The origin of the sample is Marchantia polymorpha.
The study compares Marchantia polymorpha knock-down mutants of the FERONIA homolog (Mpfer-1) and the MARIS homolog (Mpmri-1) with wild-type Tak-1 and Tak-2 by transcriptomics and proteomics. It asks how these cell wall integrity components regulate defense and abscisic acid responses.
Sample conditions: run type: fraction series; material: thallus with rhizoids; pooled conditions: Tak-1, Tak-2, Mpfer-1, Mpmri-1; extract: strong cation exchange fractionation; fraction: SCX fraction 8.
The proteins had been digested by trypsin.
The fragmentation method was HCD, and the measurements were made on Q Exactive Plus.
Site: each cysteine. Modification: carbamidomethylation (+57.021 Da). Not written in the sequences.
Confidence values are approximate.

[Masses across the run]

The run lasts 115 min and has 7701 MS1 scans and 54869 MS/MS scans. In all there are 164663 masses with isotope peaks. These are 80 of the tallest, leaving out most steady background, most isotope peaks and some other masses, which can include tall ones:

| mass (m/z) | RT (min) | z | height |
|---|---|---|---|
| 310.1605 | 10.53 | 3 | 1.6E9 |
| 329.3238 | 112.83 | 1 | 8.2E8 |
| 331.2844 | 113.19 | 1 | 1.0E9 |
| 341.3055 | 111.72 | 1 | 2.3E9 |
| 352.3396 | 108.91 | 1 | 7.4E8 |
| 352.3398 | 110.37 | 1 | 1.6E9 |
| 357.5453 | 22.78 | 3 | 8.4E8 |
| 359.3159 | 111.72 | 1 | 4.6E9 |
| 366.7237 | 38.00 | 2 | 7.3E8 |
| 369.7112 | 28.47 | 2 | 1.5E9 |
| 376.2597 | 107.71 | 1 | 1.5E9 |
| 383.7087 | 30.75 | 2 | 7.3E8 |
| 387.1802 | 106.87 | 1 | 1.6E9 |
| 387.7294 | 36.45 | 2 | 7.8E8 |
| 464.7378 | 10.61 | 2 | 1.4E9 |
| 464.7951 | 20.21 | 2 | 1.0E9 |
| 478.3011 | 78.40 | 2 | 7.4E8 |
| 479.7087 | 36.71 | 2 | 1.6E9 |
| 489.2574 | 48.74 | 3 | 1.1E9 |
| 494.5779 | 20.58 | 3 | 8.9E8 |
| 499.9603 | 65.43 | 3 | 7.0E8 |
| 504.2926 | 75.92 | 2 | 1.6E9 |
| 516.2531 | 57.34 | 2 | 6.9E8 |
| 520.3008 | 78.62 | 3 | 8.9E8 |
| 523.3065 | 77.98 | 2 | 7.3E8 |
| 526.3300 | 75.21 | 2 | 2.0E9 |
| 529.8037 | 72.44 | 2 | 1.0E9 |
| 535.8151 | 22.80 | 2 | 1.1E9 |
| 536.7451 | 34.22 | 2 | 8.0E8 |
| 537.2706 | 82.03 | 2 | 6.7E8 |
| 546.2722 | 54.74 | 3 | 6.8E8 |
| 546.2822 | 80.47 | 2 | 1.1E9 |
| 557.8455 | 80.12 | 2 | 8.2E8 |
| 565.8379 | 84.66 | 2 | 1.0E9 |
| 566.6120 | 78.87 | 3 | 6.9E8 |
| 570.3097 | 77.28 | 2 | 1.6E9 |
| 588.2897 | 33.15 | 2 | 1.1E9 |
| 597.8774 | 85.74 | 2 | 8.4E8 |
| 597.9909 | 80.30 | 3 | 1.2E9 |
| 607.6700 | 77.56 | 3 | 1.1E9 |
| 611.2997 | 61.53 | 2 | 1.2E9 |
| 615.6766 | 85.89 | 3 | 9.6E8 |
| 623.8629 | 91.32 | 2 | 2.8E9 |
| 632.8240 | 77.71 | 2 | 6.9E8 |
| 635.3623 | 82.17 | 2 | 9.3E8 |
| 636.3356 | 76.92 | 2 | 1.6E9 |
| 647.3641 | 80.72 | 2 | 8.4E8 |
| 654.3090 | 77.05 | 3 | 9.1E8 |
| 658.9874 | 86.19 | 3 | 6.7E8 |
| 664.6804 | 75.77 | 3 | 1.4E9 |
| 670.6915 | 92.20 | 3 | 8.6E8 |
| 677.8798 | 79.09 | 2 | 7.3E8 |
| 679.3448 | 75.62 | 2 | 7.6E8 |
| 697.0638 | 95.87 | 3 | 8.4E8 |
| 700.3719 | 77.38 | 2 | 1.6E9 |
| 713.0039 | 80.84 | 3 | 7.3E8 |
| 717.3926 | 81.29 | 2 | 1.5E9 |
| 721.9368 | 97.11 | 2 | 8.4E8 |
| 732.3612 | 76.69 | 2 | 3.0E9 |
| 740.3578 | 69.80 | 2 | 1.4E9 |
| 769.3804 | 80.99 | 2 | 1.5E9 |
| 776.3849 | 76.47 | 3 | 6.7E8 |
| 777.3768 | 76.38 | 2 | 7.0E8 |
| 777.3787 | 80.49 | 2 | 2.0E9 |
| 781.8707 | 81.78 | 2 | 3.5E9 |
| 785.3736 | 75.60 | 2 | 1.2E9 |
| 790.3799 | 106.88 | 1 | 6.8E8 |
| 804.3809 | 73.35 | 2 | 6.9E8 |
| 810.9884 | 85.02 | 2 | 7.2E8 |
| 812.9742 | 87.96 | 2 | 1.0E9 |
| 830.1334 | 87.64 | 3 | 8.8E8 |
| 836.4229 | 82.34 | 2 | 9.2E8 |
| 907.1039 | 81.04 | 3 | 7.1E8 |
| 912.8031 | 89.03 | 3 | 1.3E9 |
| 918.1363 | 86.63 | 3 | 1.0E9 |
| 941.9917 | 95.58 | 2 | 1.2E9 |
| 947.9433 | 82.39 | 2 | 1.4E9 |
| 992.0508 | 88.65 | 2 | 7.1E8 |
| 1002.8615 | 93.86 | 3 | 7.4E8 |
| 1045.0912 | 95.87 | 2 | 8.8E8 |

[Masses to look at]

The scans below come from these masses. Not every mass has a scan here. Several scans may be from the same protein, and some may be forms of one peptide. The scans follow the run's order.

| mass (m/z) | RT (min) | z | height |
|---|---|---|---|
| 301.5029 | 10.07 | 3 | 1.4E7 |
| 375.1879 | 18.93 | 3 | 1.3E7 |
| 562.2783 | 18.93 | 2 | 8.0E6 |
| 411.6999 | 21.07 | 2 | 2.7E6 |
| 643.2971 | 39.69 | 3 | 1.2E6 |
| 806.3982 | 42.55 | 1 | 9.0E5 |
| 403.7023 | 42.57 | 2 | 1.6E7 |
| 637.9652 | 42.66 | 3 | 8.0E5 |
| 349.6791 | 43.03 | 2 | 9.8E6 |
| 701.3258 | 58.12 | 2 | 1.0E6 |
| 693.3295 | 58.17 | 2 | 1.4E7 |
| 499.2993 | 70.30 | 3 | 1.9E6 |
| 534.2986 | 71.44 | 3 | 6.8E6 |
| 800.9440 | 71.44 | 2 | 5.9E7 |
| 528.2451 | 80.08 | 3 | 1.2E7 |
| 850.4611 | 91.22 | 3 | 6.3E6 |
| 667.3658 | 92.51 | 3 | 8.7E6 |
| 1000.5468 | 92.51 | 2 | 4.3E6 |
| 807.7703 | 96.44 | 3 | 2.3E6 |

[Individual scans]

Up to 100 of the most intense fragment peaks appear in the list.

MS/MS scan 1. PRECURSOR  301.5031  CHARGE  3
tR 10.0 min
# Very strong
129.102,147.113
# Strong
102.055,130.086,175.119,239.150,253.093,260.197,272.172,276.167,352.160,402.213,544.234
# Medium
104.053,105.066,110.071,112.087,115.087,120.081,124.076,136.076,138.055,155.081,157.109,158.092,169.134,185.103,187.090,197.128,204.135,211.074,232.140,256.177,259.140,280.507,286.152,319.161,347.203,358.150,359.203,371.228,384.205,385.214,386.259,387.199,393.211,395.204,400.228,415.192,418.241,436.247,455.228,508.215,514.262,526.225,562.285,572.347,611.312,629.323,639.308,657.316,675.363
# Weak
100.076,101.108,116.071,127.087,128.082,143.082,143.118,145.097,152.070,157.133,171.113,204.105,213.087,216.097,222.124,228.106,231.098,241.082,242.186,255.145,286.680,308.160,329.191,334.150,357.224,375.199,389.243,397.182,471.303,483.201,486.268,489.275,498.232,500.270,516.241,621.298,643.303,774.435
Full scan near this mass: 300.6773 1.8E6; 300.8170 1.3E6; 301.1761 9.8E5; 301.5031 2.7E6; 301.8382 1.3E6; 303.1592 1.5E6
Peak identities: y1 +K at 147.113; y2 +L at 260.197; y3 +E at 389.243; y6^2 +REE at 402.213; b2 +VR at 256.177; b4 +EE at 514.262; b5 +E at 643.303; y1-H2O at 129.102; y1-NH3 at 130.086; y2-H2O at 242.186; y3-H2O at 371.228; y4-H2O at 500.270; y6-H2O^2 at 393.211; b2-NH3 at 239.150; b2-NH3^2 at 120.081; a3 at 357.224; a4 at 486.268; internal REE-H2O at 397.182; internal REE at 415.192; internal REEE at 544.234; K immonium at 101.108; E immonium at 102.055; R-NH3 immonium at 112.087
Peptide call: VREEELK
Match confidence: 95%
Protein: Endopeptidase Clp (AXG93_1793s1010, A0A176WHW8)
Further peaks fit a co-eluting peptide: DHVMAATR [z=3] - y1 at 175.119; b2 at 253.093; y2 at 276.167; y3 at 347.203; b3 at 352.160; y4 at 418.241; b4 at 483.201

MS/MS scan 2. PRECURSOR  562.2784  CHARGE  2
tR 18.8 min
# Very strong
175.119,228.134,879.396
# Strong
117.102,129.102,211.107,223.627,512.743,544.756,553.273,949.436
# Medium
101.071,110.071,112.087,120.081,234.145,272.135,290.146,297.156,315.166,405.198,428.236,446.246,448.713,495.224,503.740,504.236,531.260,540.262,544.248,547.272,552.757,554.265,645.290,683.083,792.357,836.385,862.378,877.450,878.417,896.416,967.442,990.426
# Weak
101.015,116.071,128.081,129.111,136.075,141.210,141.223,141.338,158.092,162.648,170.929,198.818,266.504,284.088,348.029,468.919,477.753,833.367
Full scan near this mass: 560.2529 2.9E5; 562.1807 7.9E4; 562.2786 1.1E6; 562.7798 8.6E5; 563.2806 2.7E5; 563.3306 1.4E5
Peak identities: y1 +R at 175.119; y2 +D at 290.146; y3 +R at 446.246; y6^2 +FTD at 405.198; y7 +S at 896.416; y7^2 at 448.713; y8^2 +Q at 512.743; b2 +VQ at 228.134; b3 +S at 315.166; b8 at 949.436; y1-NH3 at 158.092; y2-H2O at 272.135; y3-H2O at 428.236; y4-NH3 at 544.248; y5-NH3 at 645.290; y6-NH3 at 792.357; y7-H2O at 878.417; y7-NH3 at 879.396; y8-H2O^2 at 503.740; b2-NH3 at 211.107; b3-H2O at 297.156; prec-H2O^2 at 553.273; Q immonium at 101.071; R-NH3 immonium at 112.087; F immonium at 120.081
Peptide call: VQSFTDRDR
Match confidence: 99%
Protein: Endopeptidase Clp (AXG93_1793s1010, A0A176WHW8)

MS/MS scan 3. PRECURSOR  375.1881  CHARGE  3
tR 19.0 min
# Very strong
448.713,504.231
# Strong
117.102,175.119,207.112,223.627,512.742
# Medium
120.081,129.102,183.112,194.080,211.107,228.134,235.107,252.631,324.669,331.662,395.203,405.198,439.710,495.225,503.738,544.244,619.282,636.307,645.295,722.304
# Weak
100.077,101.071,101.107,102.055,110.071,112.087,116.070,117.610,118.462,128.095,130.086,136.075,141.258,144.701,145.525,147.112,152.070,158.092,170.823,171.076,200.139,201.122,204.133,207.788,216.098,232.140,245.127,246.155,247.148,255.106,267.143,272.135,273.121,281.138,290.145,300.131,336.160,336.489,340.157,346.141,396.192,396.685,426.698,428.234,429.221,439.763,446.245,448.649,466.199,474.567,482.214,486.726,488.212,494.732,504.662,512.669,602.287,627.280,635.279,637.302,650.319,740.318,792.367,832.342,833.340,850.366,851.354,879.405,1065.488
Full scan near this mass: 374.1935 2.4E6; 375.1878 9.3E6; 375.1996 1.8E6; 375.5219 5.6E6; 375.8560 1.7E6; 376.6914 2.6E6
The same neutral mass as scan 2, at another charge and at about the same time. Shared peaks include that scan's b2, y1, y2, y3, y6^2, y7^2 and y8^2.
Peak identities: y1 +R at 175.119; y2 +D at 290.145; y3 +R at 446.245; y3^2 at 223.627; y4^2 +D at 281.138; y5^2 +T at 331.662; y6^2 +F at 405.198; y7^2 +S at 448.713; y8^2 +Q at 512.742; b2 +VQ at 228.134; y1-NH3 at 158.092; y2-H2O at 272.135; y2-NH3 at 273.121; y3-H2O at 428.234; y3-NH3 at 429.221; y4-NH3 at 544.244; y5-NH3 at 645.295; y6-NH3 at 792.367; y6-H2O^2 at 396.192; y6-NH3^2 at 396.685; y7-H2O^2 at 439.710; y8-H2O^2 at 503.738; y8-NH3^2 at 504.231; b2-NH3 at 211.107; a2 at 200.139; internal SF-CO at 207.112; internal QS at 216.098; internal SF at 235.107; internal TDRD at 488.212; Q immonium at 101.071; R-NH3 immonium at 112.087; F immonium at 120.081
Peptide call: VQSFTDRDR
Match confidence: 99%
Protein: Endopeptidase Clp (AXG93_1793s1010, A0A176WHW8)

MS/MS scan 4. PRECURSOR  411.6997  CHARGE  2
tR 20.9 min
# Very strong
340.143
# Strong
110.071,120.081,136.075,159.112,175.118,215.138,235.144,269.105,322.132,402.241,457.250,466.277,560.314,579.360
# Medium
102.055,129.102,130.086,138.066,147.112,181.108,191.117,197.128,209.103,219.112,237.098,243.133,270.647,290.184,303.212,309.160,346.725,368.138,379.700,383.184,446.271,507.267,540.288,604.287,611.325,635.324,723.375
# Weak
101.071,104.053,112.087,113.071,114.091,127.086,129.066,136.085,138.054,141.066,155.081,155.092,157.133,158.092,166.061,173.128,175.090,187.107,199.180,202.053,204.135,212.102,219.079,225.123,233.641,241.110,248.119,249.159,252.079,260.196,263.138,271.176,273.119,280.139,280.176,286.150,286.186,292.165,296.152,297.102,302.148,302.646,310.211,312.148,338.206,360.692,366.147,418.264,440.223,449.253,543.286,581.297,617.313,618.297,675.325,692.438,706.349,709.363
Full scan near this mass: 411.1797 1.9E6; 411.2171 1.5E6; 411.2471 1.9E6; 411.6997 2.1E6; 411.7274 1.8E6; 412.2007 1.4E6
Peak identities: y1 +R at 175.118; y4 +PNA at 457.250; y5 +M[+15.9949] at 604.287; y5^2 at 302.646; y6 +A at 675.325; b2 +FA at 219.112; b3 +M[+15.9949] at 366.147; y1-NH3 at 158.092; y4-NH3 at 440.223; y5-CH4SO at 540.288; y5-CH4SO^2 at 270.647; y6-CH4SO at 611.325; b3-CH4SO at 302.148; a2 at 191.117; prec-CH4SO^2 at 379.700; M immonium at 104.053; R-NH3 immonium at 112.087; F immonium at 120.081
Peptide call: FAM[+15.9949]PNAR
Match confidence: 95%
Protein: Endopeptidase Clp (AXG93_1793s1010, A0A176WHW8)

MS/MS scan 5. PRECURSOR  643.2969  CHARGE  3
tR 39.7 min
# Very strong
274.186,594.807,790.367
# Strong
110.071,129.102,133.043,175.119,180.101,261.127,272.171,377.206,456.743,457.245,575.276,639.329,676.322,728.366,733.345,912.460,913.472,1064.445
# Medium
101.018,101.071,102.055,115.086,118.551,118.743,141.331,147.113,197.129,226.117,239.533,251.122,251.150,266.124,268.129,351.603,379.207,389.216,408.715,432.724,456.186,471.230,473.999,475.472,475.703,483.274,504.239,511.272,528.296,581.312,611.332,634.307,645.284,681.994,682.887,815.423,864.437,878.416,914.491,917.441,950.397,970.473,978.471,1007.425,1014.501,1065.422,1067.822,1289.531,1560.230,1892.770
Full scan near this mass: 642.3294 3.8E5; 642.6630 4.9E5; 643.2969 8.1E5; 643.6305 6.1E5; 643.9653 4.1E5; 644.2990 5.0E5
Peak identities: y1 +R at 175.119; y2 +V at 274.186; y3 +D at 389.216; y4 +D at 504.239; y5 +A at 575.276; y6 +T at 676.322; y7 +G at 733.345; y8 +G at 790.367; y9 +C at 950.397; y9^2 at 475.703; y10 +G at 1007.425; y11 +G at 1064.445; y13 +PQ at 1289.531; y13^2 at 645.284; b2 +IM[+15.9949] at 261.127; b4 +IH at 511.272; b5 +Q at 639.329; b7 +PQ at 864.437; b7^2 at 432.724; b9 +GG at 978.471; b2-CH4SO at 197.129; a4 at 483.274; a5 at 611.332; internal QP at 226.117; internal IH at 251.150; internal HQ at 266.124; internal IHQ at 379.207; Q immonium at 101.071; H immonium at 110.071; C(cam) immonium at 133.043
Peptide call: IM[+15.9949]IHQPQGGCGGTADDVR
Match confidence: 99%
Protein: Endopeptidase Clp (AXG93_1793s1010, A0A176WHW8)

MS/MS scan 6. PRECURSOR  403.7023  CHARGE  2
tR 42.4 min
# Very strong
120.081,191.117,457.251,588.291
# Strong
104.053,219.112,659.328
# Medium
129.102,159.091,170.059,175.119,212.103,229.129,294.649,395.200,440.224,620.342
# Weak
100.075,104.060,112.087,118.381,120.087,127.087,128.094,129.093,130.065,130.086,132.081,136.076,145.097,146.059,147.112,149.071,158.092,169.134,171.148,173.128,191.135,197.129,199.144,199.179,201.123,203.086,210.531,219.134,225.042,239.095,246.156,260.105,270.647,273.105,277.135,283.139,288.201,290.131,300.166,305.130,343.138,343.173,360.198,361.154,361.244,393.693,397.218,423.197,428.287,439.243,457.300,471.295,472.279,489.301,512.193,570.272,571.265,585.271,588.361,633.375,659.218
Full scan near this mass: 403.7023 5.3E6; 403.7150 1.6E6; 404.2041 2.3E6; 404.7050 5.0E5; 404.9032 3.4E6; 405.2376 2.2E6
Compared with scan 4, this peptide measures about 15.99 Da lighter. Shared peaks include that scan's b2, y1 and y4. Moved by the same mass, divided by the ion's charge: scan 4's y5 to 588.291, y5^2 to 294.649, y6 to 659.328.
Peak identities: y1 +R at 175.119; y2 +A at 246.156; y3 +N at 360.198; y4 +P at 457.251; y4^2 at 229.129; y5 +M at 588.291; y5^2 at 294.649; y6 +A at 659.328; b2 +FA at 219.112; y1-NH3 at 158.092; y3-NH3 at 343.173; y4-H2O at 439.243; y4-NH3 at 440.224; y5-NH3 at 571.265; a2 at 191.117; internal AM at 203.086; internal PN at 212.103; internal PNA at 283.139; M immonium at 104.053; R-NH3 immonium at 112.087; F immonium at 120.081
Peptide call: FAMPNAR
Match confidence: 99%
Protein: Endopeptidase Clp (AXG93_1793s1010, A0A176WHW8)

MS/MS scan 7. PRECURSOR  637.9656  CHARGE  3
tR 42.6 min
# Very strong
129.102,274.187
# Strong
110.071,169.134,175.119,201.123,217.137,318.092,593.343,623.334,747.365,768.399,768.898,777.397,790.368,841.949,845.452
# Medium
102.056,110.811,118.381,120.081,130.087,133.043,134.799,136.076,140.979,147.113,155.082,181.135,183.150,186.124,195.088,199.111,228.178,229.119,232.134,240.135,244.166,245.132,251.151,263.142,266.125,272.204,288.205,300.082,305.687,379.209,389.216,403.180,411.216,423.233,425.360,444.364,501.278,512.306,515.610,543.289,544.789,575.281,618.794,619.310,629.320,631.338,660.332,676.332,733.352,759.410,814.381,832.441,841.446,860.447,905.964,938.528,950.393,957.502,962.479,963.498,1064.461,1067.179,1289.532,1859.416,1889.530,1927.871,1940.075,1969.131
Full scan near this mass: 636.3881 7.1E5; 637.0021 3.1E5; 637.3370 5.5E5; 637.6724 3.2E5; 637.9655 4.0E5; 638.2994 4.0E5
Relative to scan 5, this peptide measures about 15.99 Da lighter. Shared peaks include that scan's y3, y5, y6, y7, y8, y9, y11 and y13. Shifted by that mass: scan 5's b2 to 245.132, b5 to 623.334, b9 to 962.479.
Peak identities: y1 +R at 175.119; y2 +V at 274.187; y3 +D at 389.216; y5 +AD at 575.281; y6 +T at 676.332; y7 +G at 733.352; y8 +G at 790.368; y9 +C at 950.393; y11 +GG at 1064.461; y13 +PQ at 1289.532; b2 +IM at 245.132; b5 +IHQ at 623.334; b9 at 962.479; b12^2 +CGG at 618.794; a2 at 217.137; internal IHQ at 379.209; H immonium at 110.071; C(cam) immonium at 133.043
Peptide call: IMIHQPQGGCGGTADDVR
Match confidence: 99%
Protein: Endopeptidase Clp (AXG93_1793s1010, A0A176WHW8)

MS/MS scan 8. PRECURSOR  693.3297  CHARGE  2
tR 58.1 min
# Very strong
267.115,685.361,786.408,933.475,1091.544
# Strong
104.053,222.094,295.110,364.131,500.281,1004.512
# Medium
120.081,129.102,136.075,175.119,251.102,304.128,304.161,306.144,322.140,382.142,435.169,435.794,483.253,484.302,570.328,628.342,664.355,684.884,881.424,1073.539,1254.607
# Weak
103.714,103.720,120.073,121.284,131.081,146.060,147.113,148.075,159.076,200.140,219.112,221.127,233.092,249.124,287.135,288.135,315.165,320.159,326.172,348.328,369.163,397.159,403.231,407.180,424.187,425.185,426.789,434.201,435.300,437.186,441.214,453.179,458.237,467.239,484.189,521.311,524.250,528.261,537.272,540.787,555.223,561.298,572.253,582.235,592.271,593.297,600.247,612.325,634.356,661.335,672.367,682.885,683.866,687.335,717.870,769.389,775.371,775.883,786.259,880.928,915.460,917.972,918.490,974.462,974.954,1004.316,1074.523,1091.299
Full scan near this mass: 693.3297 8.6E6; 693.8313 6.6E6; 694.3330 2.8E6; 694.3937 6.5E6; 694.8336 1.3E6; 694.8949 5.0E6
Peak identities: y1 +R at 175.119; y2 +E at 304.161; y3 +V at 403.231; y4 +P at 500.281; y5 +Q at 628.342; y6 +G at 685.361; y7 +T at 786.408; y8 +F at 933.475; y8^2 at 467.239; y9 +A at 1004.512; y10 +S at 1091.544; y11 +Y at 1254.607; b2 +MY at 295.110; b3 +S at 382.142; b4 +A at 453.179; b5 +F at 600.247; y2-NH3 at 287.135; y4-NH3 at 483.253; y7-NH3 at 769.389; y8-H2O at 915.460; y8-H2O^2 at 458.237; y10-H2O at 1073.539; y10-NH3 at 1074.523; y10-H2O^2 at 537.272; b3-H2O at 364.131; b4-H2O at 435.169; b5-H2O at 582.235; a2 at 267.115; a4 at 425.185; a5 at 572.253; internal SA-CO at 131.081; internal SA at 159.076; internal AF at 219.112; internal FT-CO at 221.127; internal YS-H2O at 233.092; internal FT at 249.124; internal YS at 251.102; internal SAF-H2O at 288.135; internal YSA-H2O at 304.128; internal SAF at 306.144; internal AFT at 320.159; internal YSA at 322.140; internal PVE at 326.172; internal FTGQ at 434.201; M immonium at 104.053; F immonium at 120.081; Y immonium at 136.075
Peptide call: MYSAFTGQPVER
Match confidence: 99%
Protein: Endopeptidase Clp (AXG93_1793s1010, A0A176WHW8)

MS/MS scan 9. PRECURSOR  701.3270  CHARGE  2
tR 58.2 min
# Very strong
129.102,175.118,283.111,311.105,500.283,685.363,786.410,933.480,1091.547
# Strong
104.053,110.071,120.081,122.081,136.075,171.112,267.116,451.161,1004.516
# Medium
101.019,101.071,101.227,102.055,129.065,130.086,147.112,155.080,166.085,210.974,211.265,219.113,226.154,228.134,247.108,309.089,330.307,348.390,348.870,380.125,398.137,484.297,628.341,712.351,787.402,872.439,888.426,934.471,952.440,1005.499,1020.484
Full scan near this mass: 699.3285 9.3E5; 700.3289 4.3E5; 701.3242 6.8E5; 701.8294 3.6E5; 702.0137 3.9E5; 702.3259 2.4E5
Compared with scan 8, the neutral mass is about 15.99 Da heavier. The peaks in common include scan 8's y1, y4, y5, y6, y7, y8, y9 and y10. Moved by the same mass: scan 8's b2 to 311.105, b3 to 398.137.
Peak identities: y1 +R at 175.118; y4 +PVE at 500.283; y5 +Q at 628.341; y6 +G at 685.363; y7 +T at 786.410; y8 +F at 933.480; y9 +A at 1004.516; y10 +S at 1091.547; b2 +M[+15.9949]Y at 311.105; b3 +S at 398.137; b2-CH4SO at 247.108; b3-H2O at 380.125; b4-H2O at 451.161; a2 at 283.111; internal AF at 219.113; Q immonium at 101.071; E immonium at 102.055; M immonium at 104.053; F immonium at 120.081; Y immonium at 136.075
Peptide call: M[+15.9949]YSAFTGQPVER
Match confidence: 99%
Protein: Endopeptidase Clp (AXG93_1793s1010, A0A176WHW8)

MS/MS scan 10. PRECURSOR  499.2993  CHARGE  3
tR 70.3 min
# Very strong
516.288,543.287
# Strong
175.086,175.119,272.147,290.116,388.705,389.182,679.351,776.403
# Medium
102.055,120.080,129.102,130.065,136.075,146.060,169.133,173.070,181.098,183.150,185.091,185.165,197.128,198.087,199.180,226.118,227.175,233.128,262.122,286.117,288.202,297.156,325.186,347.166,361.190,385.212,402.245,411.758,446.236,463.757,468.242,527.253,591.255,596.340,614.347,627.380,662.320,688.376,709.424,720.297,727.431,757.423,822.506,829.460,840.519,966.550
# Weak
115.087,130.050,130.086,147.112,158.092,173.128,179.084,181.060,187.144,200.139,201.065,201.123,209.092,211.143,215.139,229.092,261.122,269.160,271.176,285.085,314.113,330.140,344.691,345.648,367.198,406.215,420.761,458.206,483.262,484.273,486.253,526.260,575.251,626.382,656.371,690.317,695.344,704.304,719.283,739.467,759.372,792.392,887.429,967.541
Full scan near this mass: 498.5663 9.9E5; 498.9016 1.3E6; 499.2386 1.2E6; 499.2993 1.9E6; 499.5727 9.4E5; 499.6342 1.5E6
Peak identities: y1 +R at 175.119; y3 +GD at 347.166; y4 +V at 446.236; y5 +P at 543.287; y5^2 at 272.147; y6 +I at 656.371; y7 +T at 757.423; b2 +IL at 227.175; b6 at 626.382; b7 +I at 739.467; b8 +T at 840.519; b8^2 at 420.761; y1-NH3 at 158.092; y3-NH3 at 330.140; y5-NH3 at 526.260; b3-H2O^2 at 169.133; b8-H2O at 822.506; b8-H2O^2 at 411.758; a2 at 199.180; internal PSSIT at 486.253
Peptide call: ILKPSSITIPVGDR
Match confidence: 99%
Protein: Endopeptidase Clp (AXG93_1793s1010, A0A176WHW8)

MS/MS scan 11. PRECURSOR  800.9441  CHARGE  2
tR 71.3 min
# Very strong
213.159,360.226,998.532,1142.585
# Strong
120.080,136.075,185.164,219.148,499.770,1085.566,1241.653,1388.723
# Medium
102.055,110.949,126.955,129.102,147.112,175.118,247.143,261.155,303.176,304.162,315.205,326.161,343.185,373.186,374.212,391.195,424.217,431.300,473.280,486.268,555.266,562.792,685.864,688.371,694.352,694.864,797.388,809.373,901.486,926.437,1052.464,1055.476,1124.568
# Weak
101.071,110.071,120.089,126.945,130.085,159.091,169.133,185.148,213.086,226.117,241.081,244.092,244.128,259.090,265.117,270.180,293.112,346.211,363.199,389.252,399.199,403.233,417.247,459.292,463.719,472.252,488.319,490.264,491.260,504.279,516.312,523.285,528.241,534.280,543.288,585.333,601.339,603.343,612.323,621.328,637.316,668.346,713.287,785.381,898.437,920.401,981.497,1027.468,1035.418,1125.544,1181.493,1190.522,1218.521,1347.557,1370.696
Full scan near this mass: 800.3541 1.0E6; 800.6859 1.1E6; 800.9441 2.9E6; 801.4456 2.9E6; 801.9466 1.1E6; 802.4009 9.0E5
Peak identities: y1 +R at 175.118; y2 +Q at 303.176; y3 +A at 374.212; y4 +V at 473.280; y5 +Q at 601.339; y6 +S at 688.371; y8 +VN at 901.486; y9 +P at 998.532; y9^2 at 499.770; y10 +S at 1085.566; y10^2 at 543.288; y11 +G at 1142.585; y12 +V at 1241.653; y12^2 at 621.328; y13 +F at 1388.723; y13^2 at 694.864; b2 +IV at 213.159; b3 +F at 360.226; b4 +V at 459.292; b5 +G at 516.312; b6 +S at 603.343; y7-NH3 at 785.381; y9-NH3 at 981.497; y9-NH3^2 at 491.260; y10-H2O^2 at 534.280; y11-H2O at 1124.568; y11-H2O^2 at 562.792; y12-H2O^2 at 612.323; y13-H2O^2 at 685.864; b6-H2O at 585.333; a2 at 185.164; a4 at 431.300; a5 at 488.319; internal VF-CO at 219.148; internal VGS-H2O at 226.117; internal VGS at 244.128; internal VF at 247.143; internal FVG at 304.162; internal VFV at 346.211; internal FVGS at 391.195; internal VFVG at 403.233; Q immonium at 101.071; F immonium at 120.080
Peptide call: IVFVGSPVNSQVAQR
Match confidence: 99%
Protein: Endopeptidase Clp (AXG93_1793s1010, A0A176WHW8)
Further peaks fit a co-eluting peptide: WRPDLEEEYEDQDGNVYNK [z=3] - y1 at 147.112; y2 at 261.155; b2 at 343.185; y3 at 424.217; y4 at 523.285; b4 at 555.266; b5 at 668.346; y6 at 694.352; b6 at 797.388; y7 at 809.373; b7 at 926.437; y9 at 1052.464; b8 at 1055.476; y10 at 1181.493

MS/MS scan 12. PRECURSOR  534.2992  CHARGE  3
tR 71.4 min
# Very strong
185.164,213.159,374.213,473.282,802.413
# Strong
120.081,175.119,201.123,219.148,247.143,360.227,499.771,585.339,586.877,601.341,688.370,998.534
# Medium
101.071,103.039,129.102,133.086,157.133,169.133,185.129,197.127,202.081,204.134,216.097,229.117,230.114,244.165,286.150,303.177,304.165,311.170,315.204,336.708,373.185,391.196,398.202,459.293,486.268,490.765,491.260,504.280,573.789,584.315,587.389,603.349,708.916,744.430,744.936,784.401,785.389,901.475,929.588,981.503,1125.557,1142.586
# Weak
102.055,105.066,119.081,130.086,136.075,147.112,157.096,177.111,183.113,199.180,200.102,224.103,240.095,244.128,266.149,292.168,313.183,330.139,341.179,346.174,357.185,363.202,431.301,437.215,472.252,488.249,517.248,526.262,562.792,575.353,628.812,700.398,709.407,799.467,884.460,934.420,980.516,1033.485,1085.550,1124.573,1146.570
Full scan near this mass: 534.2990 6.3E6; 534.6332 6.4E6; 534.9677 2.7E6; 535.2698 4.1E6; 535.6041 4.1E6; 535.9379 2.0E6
The same neutral mass as scan 11, at another charge and at about the same time. The peaks in common include that scan's y3, y4, y5, y6, y8, y9, y9^2 and y11.
Peak identities: y1 +R at 175.119; y2 +Q at 303.177; y3 +A at 374.213; y4 +V at 473.282; y5 +Q at 601.341; y6 +S at 688.370; y7 +N at 802.413; y8 +V at 901.475; y9 +P at 998.534; y9^2 at 499.771; y11 +GS at 1142.586; b2 +IV at 213.159; b3 +F at 360.227; b4 +V at 459.293; b6 +GS at 603.349; b7 +P at 700.398; b8 +V at 799.467; y2-NH3 at 286.150; y3-NH3 at 357.185; y5-NH3 at 584.315; y7-H2O at 784.401; y7-NH3 at 785.389; y8-NH3 at 884.460; y9-H2O at 980.516; y9-NH3 at 981.503; y9-H2O^2 at 490.765; y9-NH3^2 at 491.260; y11-H2O at 1124.573; y11-NH3 at 1125.557; y11-H2O^2 at 562.792; b6-H2O at 585.339; a2 at 185.164; a4 at 431.301; a6 at 575.353; internal VG-CO at 129.102; internal VG at 157.096; internal PV-CO at 169.133; internal PV at 197.127; internal AQ at 200.102; internal NS at 202.081; internal SQ at 216.097; internal VF-CO at 219.148; internal VGS at 244.128; internal VF at 247.143; internal FVG at 304.165; internal PVN at 311.170; internal NSQ at 330.139; internal VGSP at 341.179; internal FVGS at 391.196; internal SPVN at 398.202; internal PVNSQ at 526.262; Q immonium at 101.071; F immonium at 120.081
Peptide call: IVFVGSPVNSQVAQR
Match confidence: 99%
Protein: Endopeptidase Clp (AXG93_1793s1010, A0A176WHW8)

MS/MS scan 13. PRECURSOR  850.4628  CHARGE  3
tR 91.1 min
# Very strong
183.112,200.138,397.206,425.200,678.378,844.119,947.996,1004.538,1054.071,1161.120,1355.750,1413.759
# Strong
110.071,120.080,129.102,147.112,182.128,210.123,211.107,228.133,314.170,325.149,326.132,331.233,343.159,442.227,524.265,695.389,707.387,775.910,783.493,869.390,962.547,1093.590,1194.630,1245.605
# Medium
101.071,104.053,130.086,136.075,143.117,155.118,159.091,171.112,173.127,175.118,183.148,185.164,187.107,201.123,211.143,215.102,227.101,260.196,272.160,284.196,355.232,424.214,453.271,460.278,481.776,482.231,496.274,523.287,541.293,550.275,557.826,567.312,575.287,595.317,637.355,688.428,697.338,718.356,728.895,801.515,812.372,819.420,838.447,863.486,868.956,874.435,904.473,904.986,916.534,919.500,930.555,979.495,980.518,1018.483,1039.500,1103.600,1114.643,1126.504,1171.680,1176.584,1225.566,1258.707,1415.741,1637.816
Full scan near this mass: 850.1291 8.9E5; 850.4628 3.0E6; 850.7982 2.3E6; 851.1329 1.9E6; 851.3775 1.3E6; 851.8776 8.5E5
Peak identities: y1 +R at 175.118; y6 at 688.428; y7 +L at 801.515; y8 +D at 916.534; y10 +PT at 1114.643; y10^2 at 557.826; y11 +G at 1171.680; y12 +S at 1258.707; y13 +P at 1355.750; y13^2 at 678.378; y14^2 +T at 728.895; b7 at 695.389; b9 +PA at 863.486; b10 +V at 962.547; b10^2 at 481.776; b11 +M at 1093.590; b12 +T at 1194.630; y18-NH3^2 at 919.500; b3-H2O^2 at 120.080; M immonium at 104.053
Peptide call: KGAPPLMPAVMTPSGPTDLSTVLLR
Match confidence: 99%
Protein: Endopeptidase Clp (AXG93_1793s1010, A0A176WHW8)
Further peaks fit a co-eluting peptide: QVDVVISAVSHPEEQFPLIEAIK [z=3] - y1 at 147.112; b2 at 228.133; y2 at 260.196; y3 at 331.233; b3 at 343.159; b4 at 442.227; y4 at 460.278; b5 at 541.293; y7 at 783.493; y12 at 1413.759

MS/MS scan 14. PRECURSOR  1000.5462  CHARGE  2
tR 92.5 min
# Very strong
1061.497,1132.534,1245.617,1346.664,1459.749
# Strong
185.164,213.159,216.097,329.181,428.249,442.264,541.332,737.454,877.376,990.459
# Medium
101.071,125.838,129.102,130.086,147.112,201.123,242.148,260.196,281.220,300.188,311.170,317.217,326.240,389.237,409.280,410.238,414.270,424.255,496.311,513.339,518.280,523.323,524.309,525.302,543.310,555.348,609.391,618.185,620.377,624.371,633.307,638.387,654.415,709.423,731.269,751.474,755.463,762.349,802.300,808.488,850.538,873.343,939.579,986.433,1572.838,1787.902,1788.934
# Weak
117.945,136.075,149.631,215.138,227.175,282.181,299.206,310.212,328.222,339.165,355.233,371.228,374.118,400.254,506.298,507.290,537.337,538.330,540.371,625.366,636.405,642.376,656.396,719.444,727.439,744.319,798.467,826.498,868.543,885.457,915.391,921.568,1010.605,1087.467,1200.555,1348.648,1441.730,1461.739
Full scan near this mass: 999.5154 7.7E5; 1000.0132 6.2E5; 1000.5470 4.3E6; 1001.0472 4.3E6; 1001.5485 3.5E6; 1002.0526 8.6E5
Peak identities: y1 +K at 147.112; y2 +I at 260.196; y3 +E at 389.237; y4 +E at 518.280; y5 +D at 633.307; y6 +E at 762.349; y7 +D at 877.376; y8 +I at 990.459; y9 +A at 1061.497; y10 +A at 1132.534; y11 +L at 1245.617; y12 +T at 1346.664; y13 +L at 1459.749; y14 +L at 1572.838; b2 +VI at 213.159; b3 +S at 300.188; b4 +Q at 428.249; b5 +L at 541.332; b6 +L at 654.415; b7 +T at 755.463; b8 +L at 868.543; b9 +A at 939.579; y1-H2O at 129.102; y1-NH3 at 130.086; y3-H2O at 371.228; y13-H2O at 1441.730; y16-H2O^2 at 885.457; b3-H2O at 282.181; b4-H2O at 410.238; b5-H2O at 523.323; b5-NH3 at 524.309; b6-H2O at 636.405; b7-H2O at 737.454; b8-H2O at 850.538; b9-H2O at 921.568; a2 at 185.164; a4 at 400.254; a5 at 513.339; internal IS at 201.123; internal LT at 215.138; internal SQ at 216.097; internal LL at 227.175; internal QL at 242.148; internal LLT-H2O at 310.212; internal ISQ-H2O at 311.170; internal LLT at 328.222; internal ISQ at 329.181; internal QLL at 355.233; internal EDE at 374.118; internal ISQL at 442.264; Q immonium at 101.071
Peptide call: VISQLLTLAAIDEDEEIK
Match confidence: 99%
Protein: Endopeptidase Clp (AXG93_1793s1010, A0A176WHW8)

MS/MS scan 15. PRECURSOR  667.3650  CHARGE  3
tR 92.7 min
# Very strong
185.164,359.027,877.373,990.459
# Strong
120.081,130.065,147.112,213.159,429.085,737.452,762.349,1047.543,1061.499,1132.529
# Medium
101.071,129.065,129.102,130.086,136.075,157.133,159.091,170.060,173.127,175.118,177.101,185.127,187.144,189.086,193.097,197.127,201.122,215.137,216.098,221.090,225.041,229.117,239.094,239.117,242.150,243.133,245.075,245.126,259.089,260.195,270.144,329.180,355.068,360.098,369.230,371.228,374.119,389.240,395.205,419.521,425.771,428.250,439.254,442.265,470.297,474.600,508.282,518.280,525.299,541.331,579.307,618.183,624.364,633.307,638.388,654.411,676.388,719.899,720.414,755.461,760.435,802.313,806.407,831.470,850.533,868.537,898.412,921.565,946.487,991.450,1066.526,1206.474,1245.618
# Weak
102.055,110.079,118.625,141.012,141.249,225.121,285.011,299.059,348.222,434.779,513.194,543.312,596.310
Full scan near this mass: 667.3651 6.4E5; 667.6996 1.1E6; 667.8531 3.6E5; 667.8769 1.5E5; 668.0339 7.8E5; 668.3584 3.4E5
Same neutral mass as scan 14, at another charge and at about the same time. The peaks in common include that scan's y4, y5, y6, y7, y8, y9, y10 and y11.
Peak identities: y1 +K at 147.112; y2 +I at 260.195; y3 +E at 389.240; y4 +E at 518.280; y5 +D at 633.307; y6 +E at 762.349; y7 +D at 877.373; y8 +I at 990.459; y9 +A at 1061.499; y10 +A at 1132.529; y11 +L at 1245.618; b2 +VI at 213.159; b4 +SQ at 428.250; b5 +L at 541.331; b6 +L at 654.411; b7 +T at 755.461; b8 +L at 868.537; y1-H2O at 129.102; y1-NH3 at 130.086; y3-H2O at 371.228; b7-H2O at 737.452; b8-H2O at 850.533; b9-H2O at 921.565; a2 at 185.164; internal LA-CO at 157.133; internal IS-CO at 173.127; internal LA at 185.127; internal LT-CO at 187.144; internal LT-H2O at 197.127; internal IS at 201.122; internal LT at 215.137; internal SQ at 216.098; internal EI-H2O at 225.121; internal ID at 229.117; internal QL at 242.150; internal EI at 243.133; internal DE at 245.075; internal EE at 259.089; internal ISQ at 329.180; internal EDE at 374.119; internal ISQL at 442.265; Q immonium at 101.071; E immonium at 102.055
Peptide call: VISQLLTLAAIDEDEEIK
Match confidence: 99%
Protein: Endopeptidase Clp (AXG93_1793s1010, A0A176WHW8)

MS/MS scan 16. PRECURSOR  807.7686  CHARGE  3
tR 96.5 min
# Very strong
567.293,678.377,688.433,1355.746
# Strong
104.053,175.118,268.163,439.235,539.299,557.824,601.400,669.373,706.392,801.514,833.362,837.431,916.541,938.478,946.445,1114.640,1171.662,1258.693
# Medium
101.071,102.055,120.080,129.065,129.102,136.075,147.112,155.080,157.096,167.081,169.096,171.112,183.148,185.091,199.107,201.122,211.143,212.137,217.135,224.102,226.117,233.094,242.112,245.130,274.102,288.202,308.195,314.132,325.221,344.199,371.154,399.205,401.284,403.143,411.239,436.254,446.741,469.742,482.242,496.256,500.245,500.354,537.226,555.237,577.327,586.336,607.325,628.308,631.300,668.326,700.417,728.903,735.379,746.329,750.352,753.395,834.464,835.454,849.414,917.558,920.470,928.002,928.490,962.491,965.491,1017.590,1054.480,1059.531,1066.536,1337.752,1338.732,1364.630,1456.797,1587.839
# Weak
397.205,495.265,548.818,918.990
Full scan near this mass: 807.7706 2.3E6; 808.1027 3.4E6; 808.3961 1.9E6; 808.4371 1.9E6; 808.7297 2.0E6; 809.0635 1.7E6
Compared with scan 13, this peptide measures about 128.08 Da lighter. Recurring here: that scan's y8, y10, y10^2, y11, y12, y13, y13^2 and y14^2. Shifted by that mass: scan 13's b7 to 567.293 (b6 here), b11 to 965.491 (b10 here), b12 to 1066.536 (b11 here).
Peak identities: y1 +R at 175.118; y2 +L at 288.202; y3 +L at 401.284; y4 +V at 500.354; y5 +T at 601.400; y6 +S at 688.433; y7 +L at 801.514; y8 +D at 916.541; y9 +T at 1017.590; y10 +P at 1114.640; y10^2 at 557.824; y11 +G at 1171.662; y11^2 at 586.336; y12 +S at 1258.693; y13 +P at 1355.746; y13^2 at 678.377; y14 +T at 1456.797; y14^2 at 728.903; y15 +M at 1587.839; y18^2 +PAV at 928.002; b2 +GA at 129.065; b3 +P at 226.117; b5 +PL at 436.254; b6 +M at 567.293; b8 +PA at 735.379; b10 +VM at 965.491; b11 +T at 1066.536; y10-H2O^2 at 548.818; y11-H2O^2 at 577.327; y13-H2O^2 at 669.373; y18-H2O^2 at 918.990; a2 at 101.071; a6 at 539.299; internal GP at 155.080; internal PS-CO at 157.096; internal PS-H2O at 167.081; internal AP at 169.096; internal AV at 171.112; internal PL-CO at 183.148; internal PS at 185.091; internal TP at 199.107; internal LS at 201.122; internal PL at 211.143; internal PSG-H2O at 224.102; internal MT at 233.094; internal PSG at 242.112; internal PAV at 268.163; internal PPL at 308.195; internal PTD at 314.132; internal GPTD at 371.154; internal MPAV at 399.205; internal PPLM at 439.235; internal PSGPTD at 555.237; internal PPLMPA at 607.325; M immonium at 104.053
Peptide call: GAPPLMPAVMTPSGPTDLSTVLLR
Match confidence: 99%
Protein: Endopeptidase Clp (AXG93_1793s1010, A0A176WHW8)
Further peaks fit a co-eluting peptide: MLVYQDVITGDELLSDSFSYK [z=3] - y1 at 147.112; b2 at 245.130; b3 at 344.199; y3 at 397.205; y6 at 746.329; y7 at 833.362; b7 at 849.414; y8 at 946.445; b8 at 962.491; y9 at 1059.531; b12 at 1364.630

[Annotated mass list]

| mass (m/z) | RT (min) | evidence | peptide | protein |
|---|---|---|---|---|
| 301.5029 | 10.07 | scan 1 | VREEELK | Endopeptidase Clp (A0A176WHW8) |
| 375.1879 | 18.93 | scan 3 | VQSFTDRDR | Endopeptidase Clp (A0A176WHW8) |
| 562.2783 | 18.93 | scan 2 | VQSFTDRDR | Endopeptidase Clp (A0A176WHW8) |
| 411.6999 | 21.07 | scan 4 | FAM[+15.9949]PNAR | Endopeptidase Clp (A0A176WHW8) |
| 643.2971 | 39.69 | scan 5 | IM[+15.9949]IHQPQGGCGGTADDVR | Endopeptidase Clp (A0A176WHW8) |
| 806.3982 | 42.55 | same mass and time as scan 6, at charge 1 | FAMPNAR | Endopeptidase Clp (A0A176WHW8) |
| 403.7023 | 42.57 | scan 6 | FAMPNAR | Endopeptidase Clp (A0A176WHW8) |
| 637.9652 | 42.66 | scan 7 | IMIHQPQGGCGGTADDVR | Endopeptidase Clp (A0A176WHW8) |
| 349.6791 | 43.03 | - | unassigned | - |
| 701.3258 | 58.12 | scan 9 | M[+15.9949]YSAFTGQPVER | Endopeptidase Clp (A0A176WHW8) |
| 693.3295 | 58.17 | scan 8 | MYSAFTGQPVER | Endopeptidase Clp (A0A176WHW8) |
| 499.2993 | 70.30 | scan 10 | ILKPSSITIPVGDR | Endopeptidase Clp (A0A176WHW8) |
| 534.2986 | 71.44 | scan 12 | IVFVGSPVNSQVAQR | Endopeptidase Clp (A0A176WHW8) |
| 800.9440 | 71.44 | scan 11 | IVFVGSPVNSQVAQR | Endopeptidase Clp (A0A176WHW8) |
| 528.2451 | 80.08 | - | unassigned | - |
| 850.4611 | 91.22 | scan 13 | KGAPPLMPAVMTPSGPTDLSTVLLR | Endopeptidase Clp (A0A176WHW8) |
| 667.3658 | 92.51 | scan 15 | VISQLLTLAAIDEDEEIK | Endopeptidase Clp (A0A176WHW8) |
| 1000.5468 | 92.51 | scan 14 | VISQLLTLAAIDEDEEIK | Endopeptidase Clp (A0A176WHW8) |
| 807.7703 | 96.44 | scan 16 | GAPPLMPAVMTPSGPTDLSTVLLR | Endopeptidase Clp (A0A176WHW8) |

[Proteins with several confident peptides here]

- Scans 1, 2, 3, 4, 5, 6, 7, 8, 9, 10, 11, 12, 13, 14, 15 and 16: 10 peptides of Endopeptidase Clp (AXG93_1793s1010, A0A176WHW8). These scans cover residues 106-130, 133-165, 217-241, 257-277, 439-445 and 480-493 of its 1311 residues.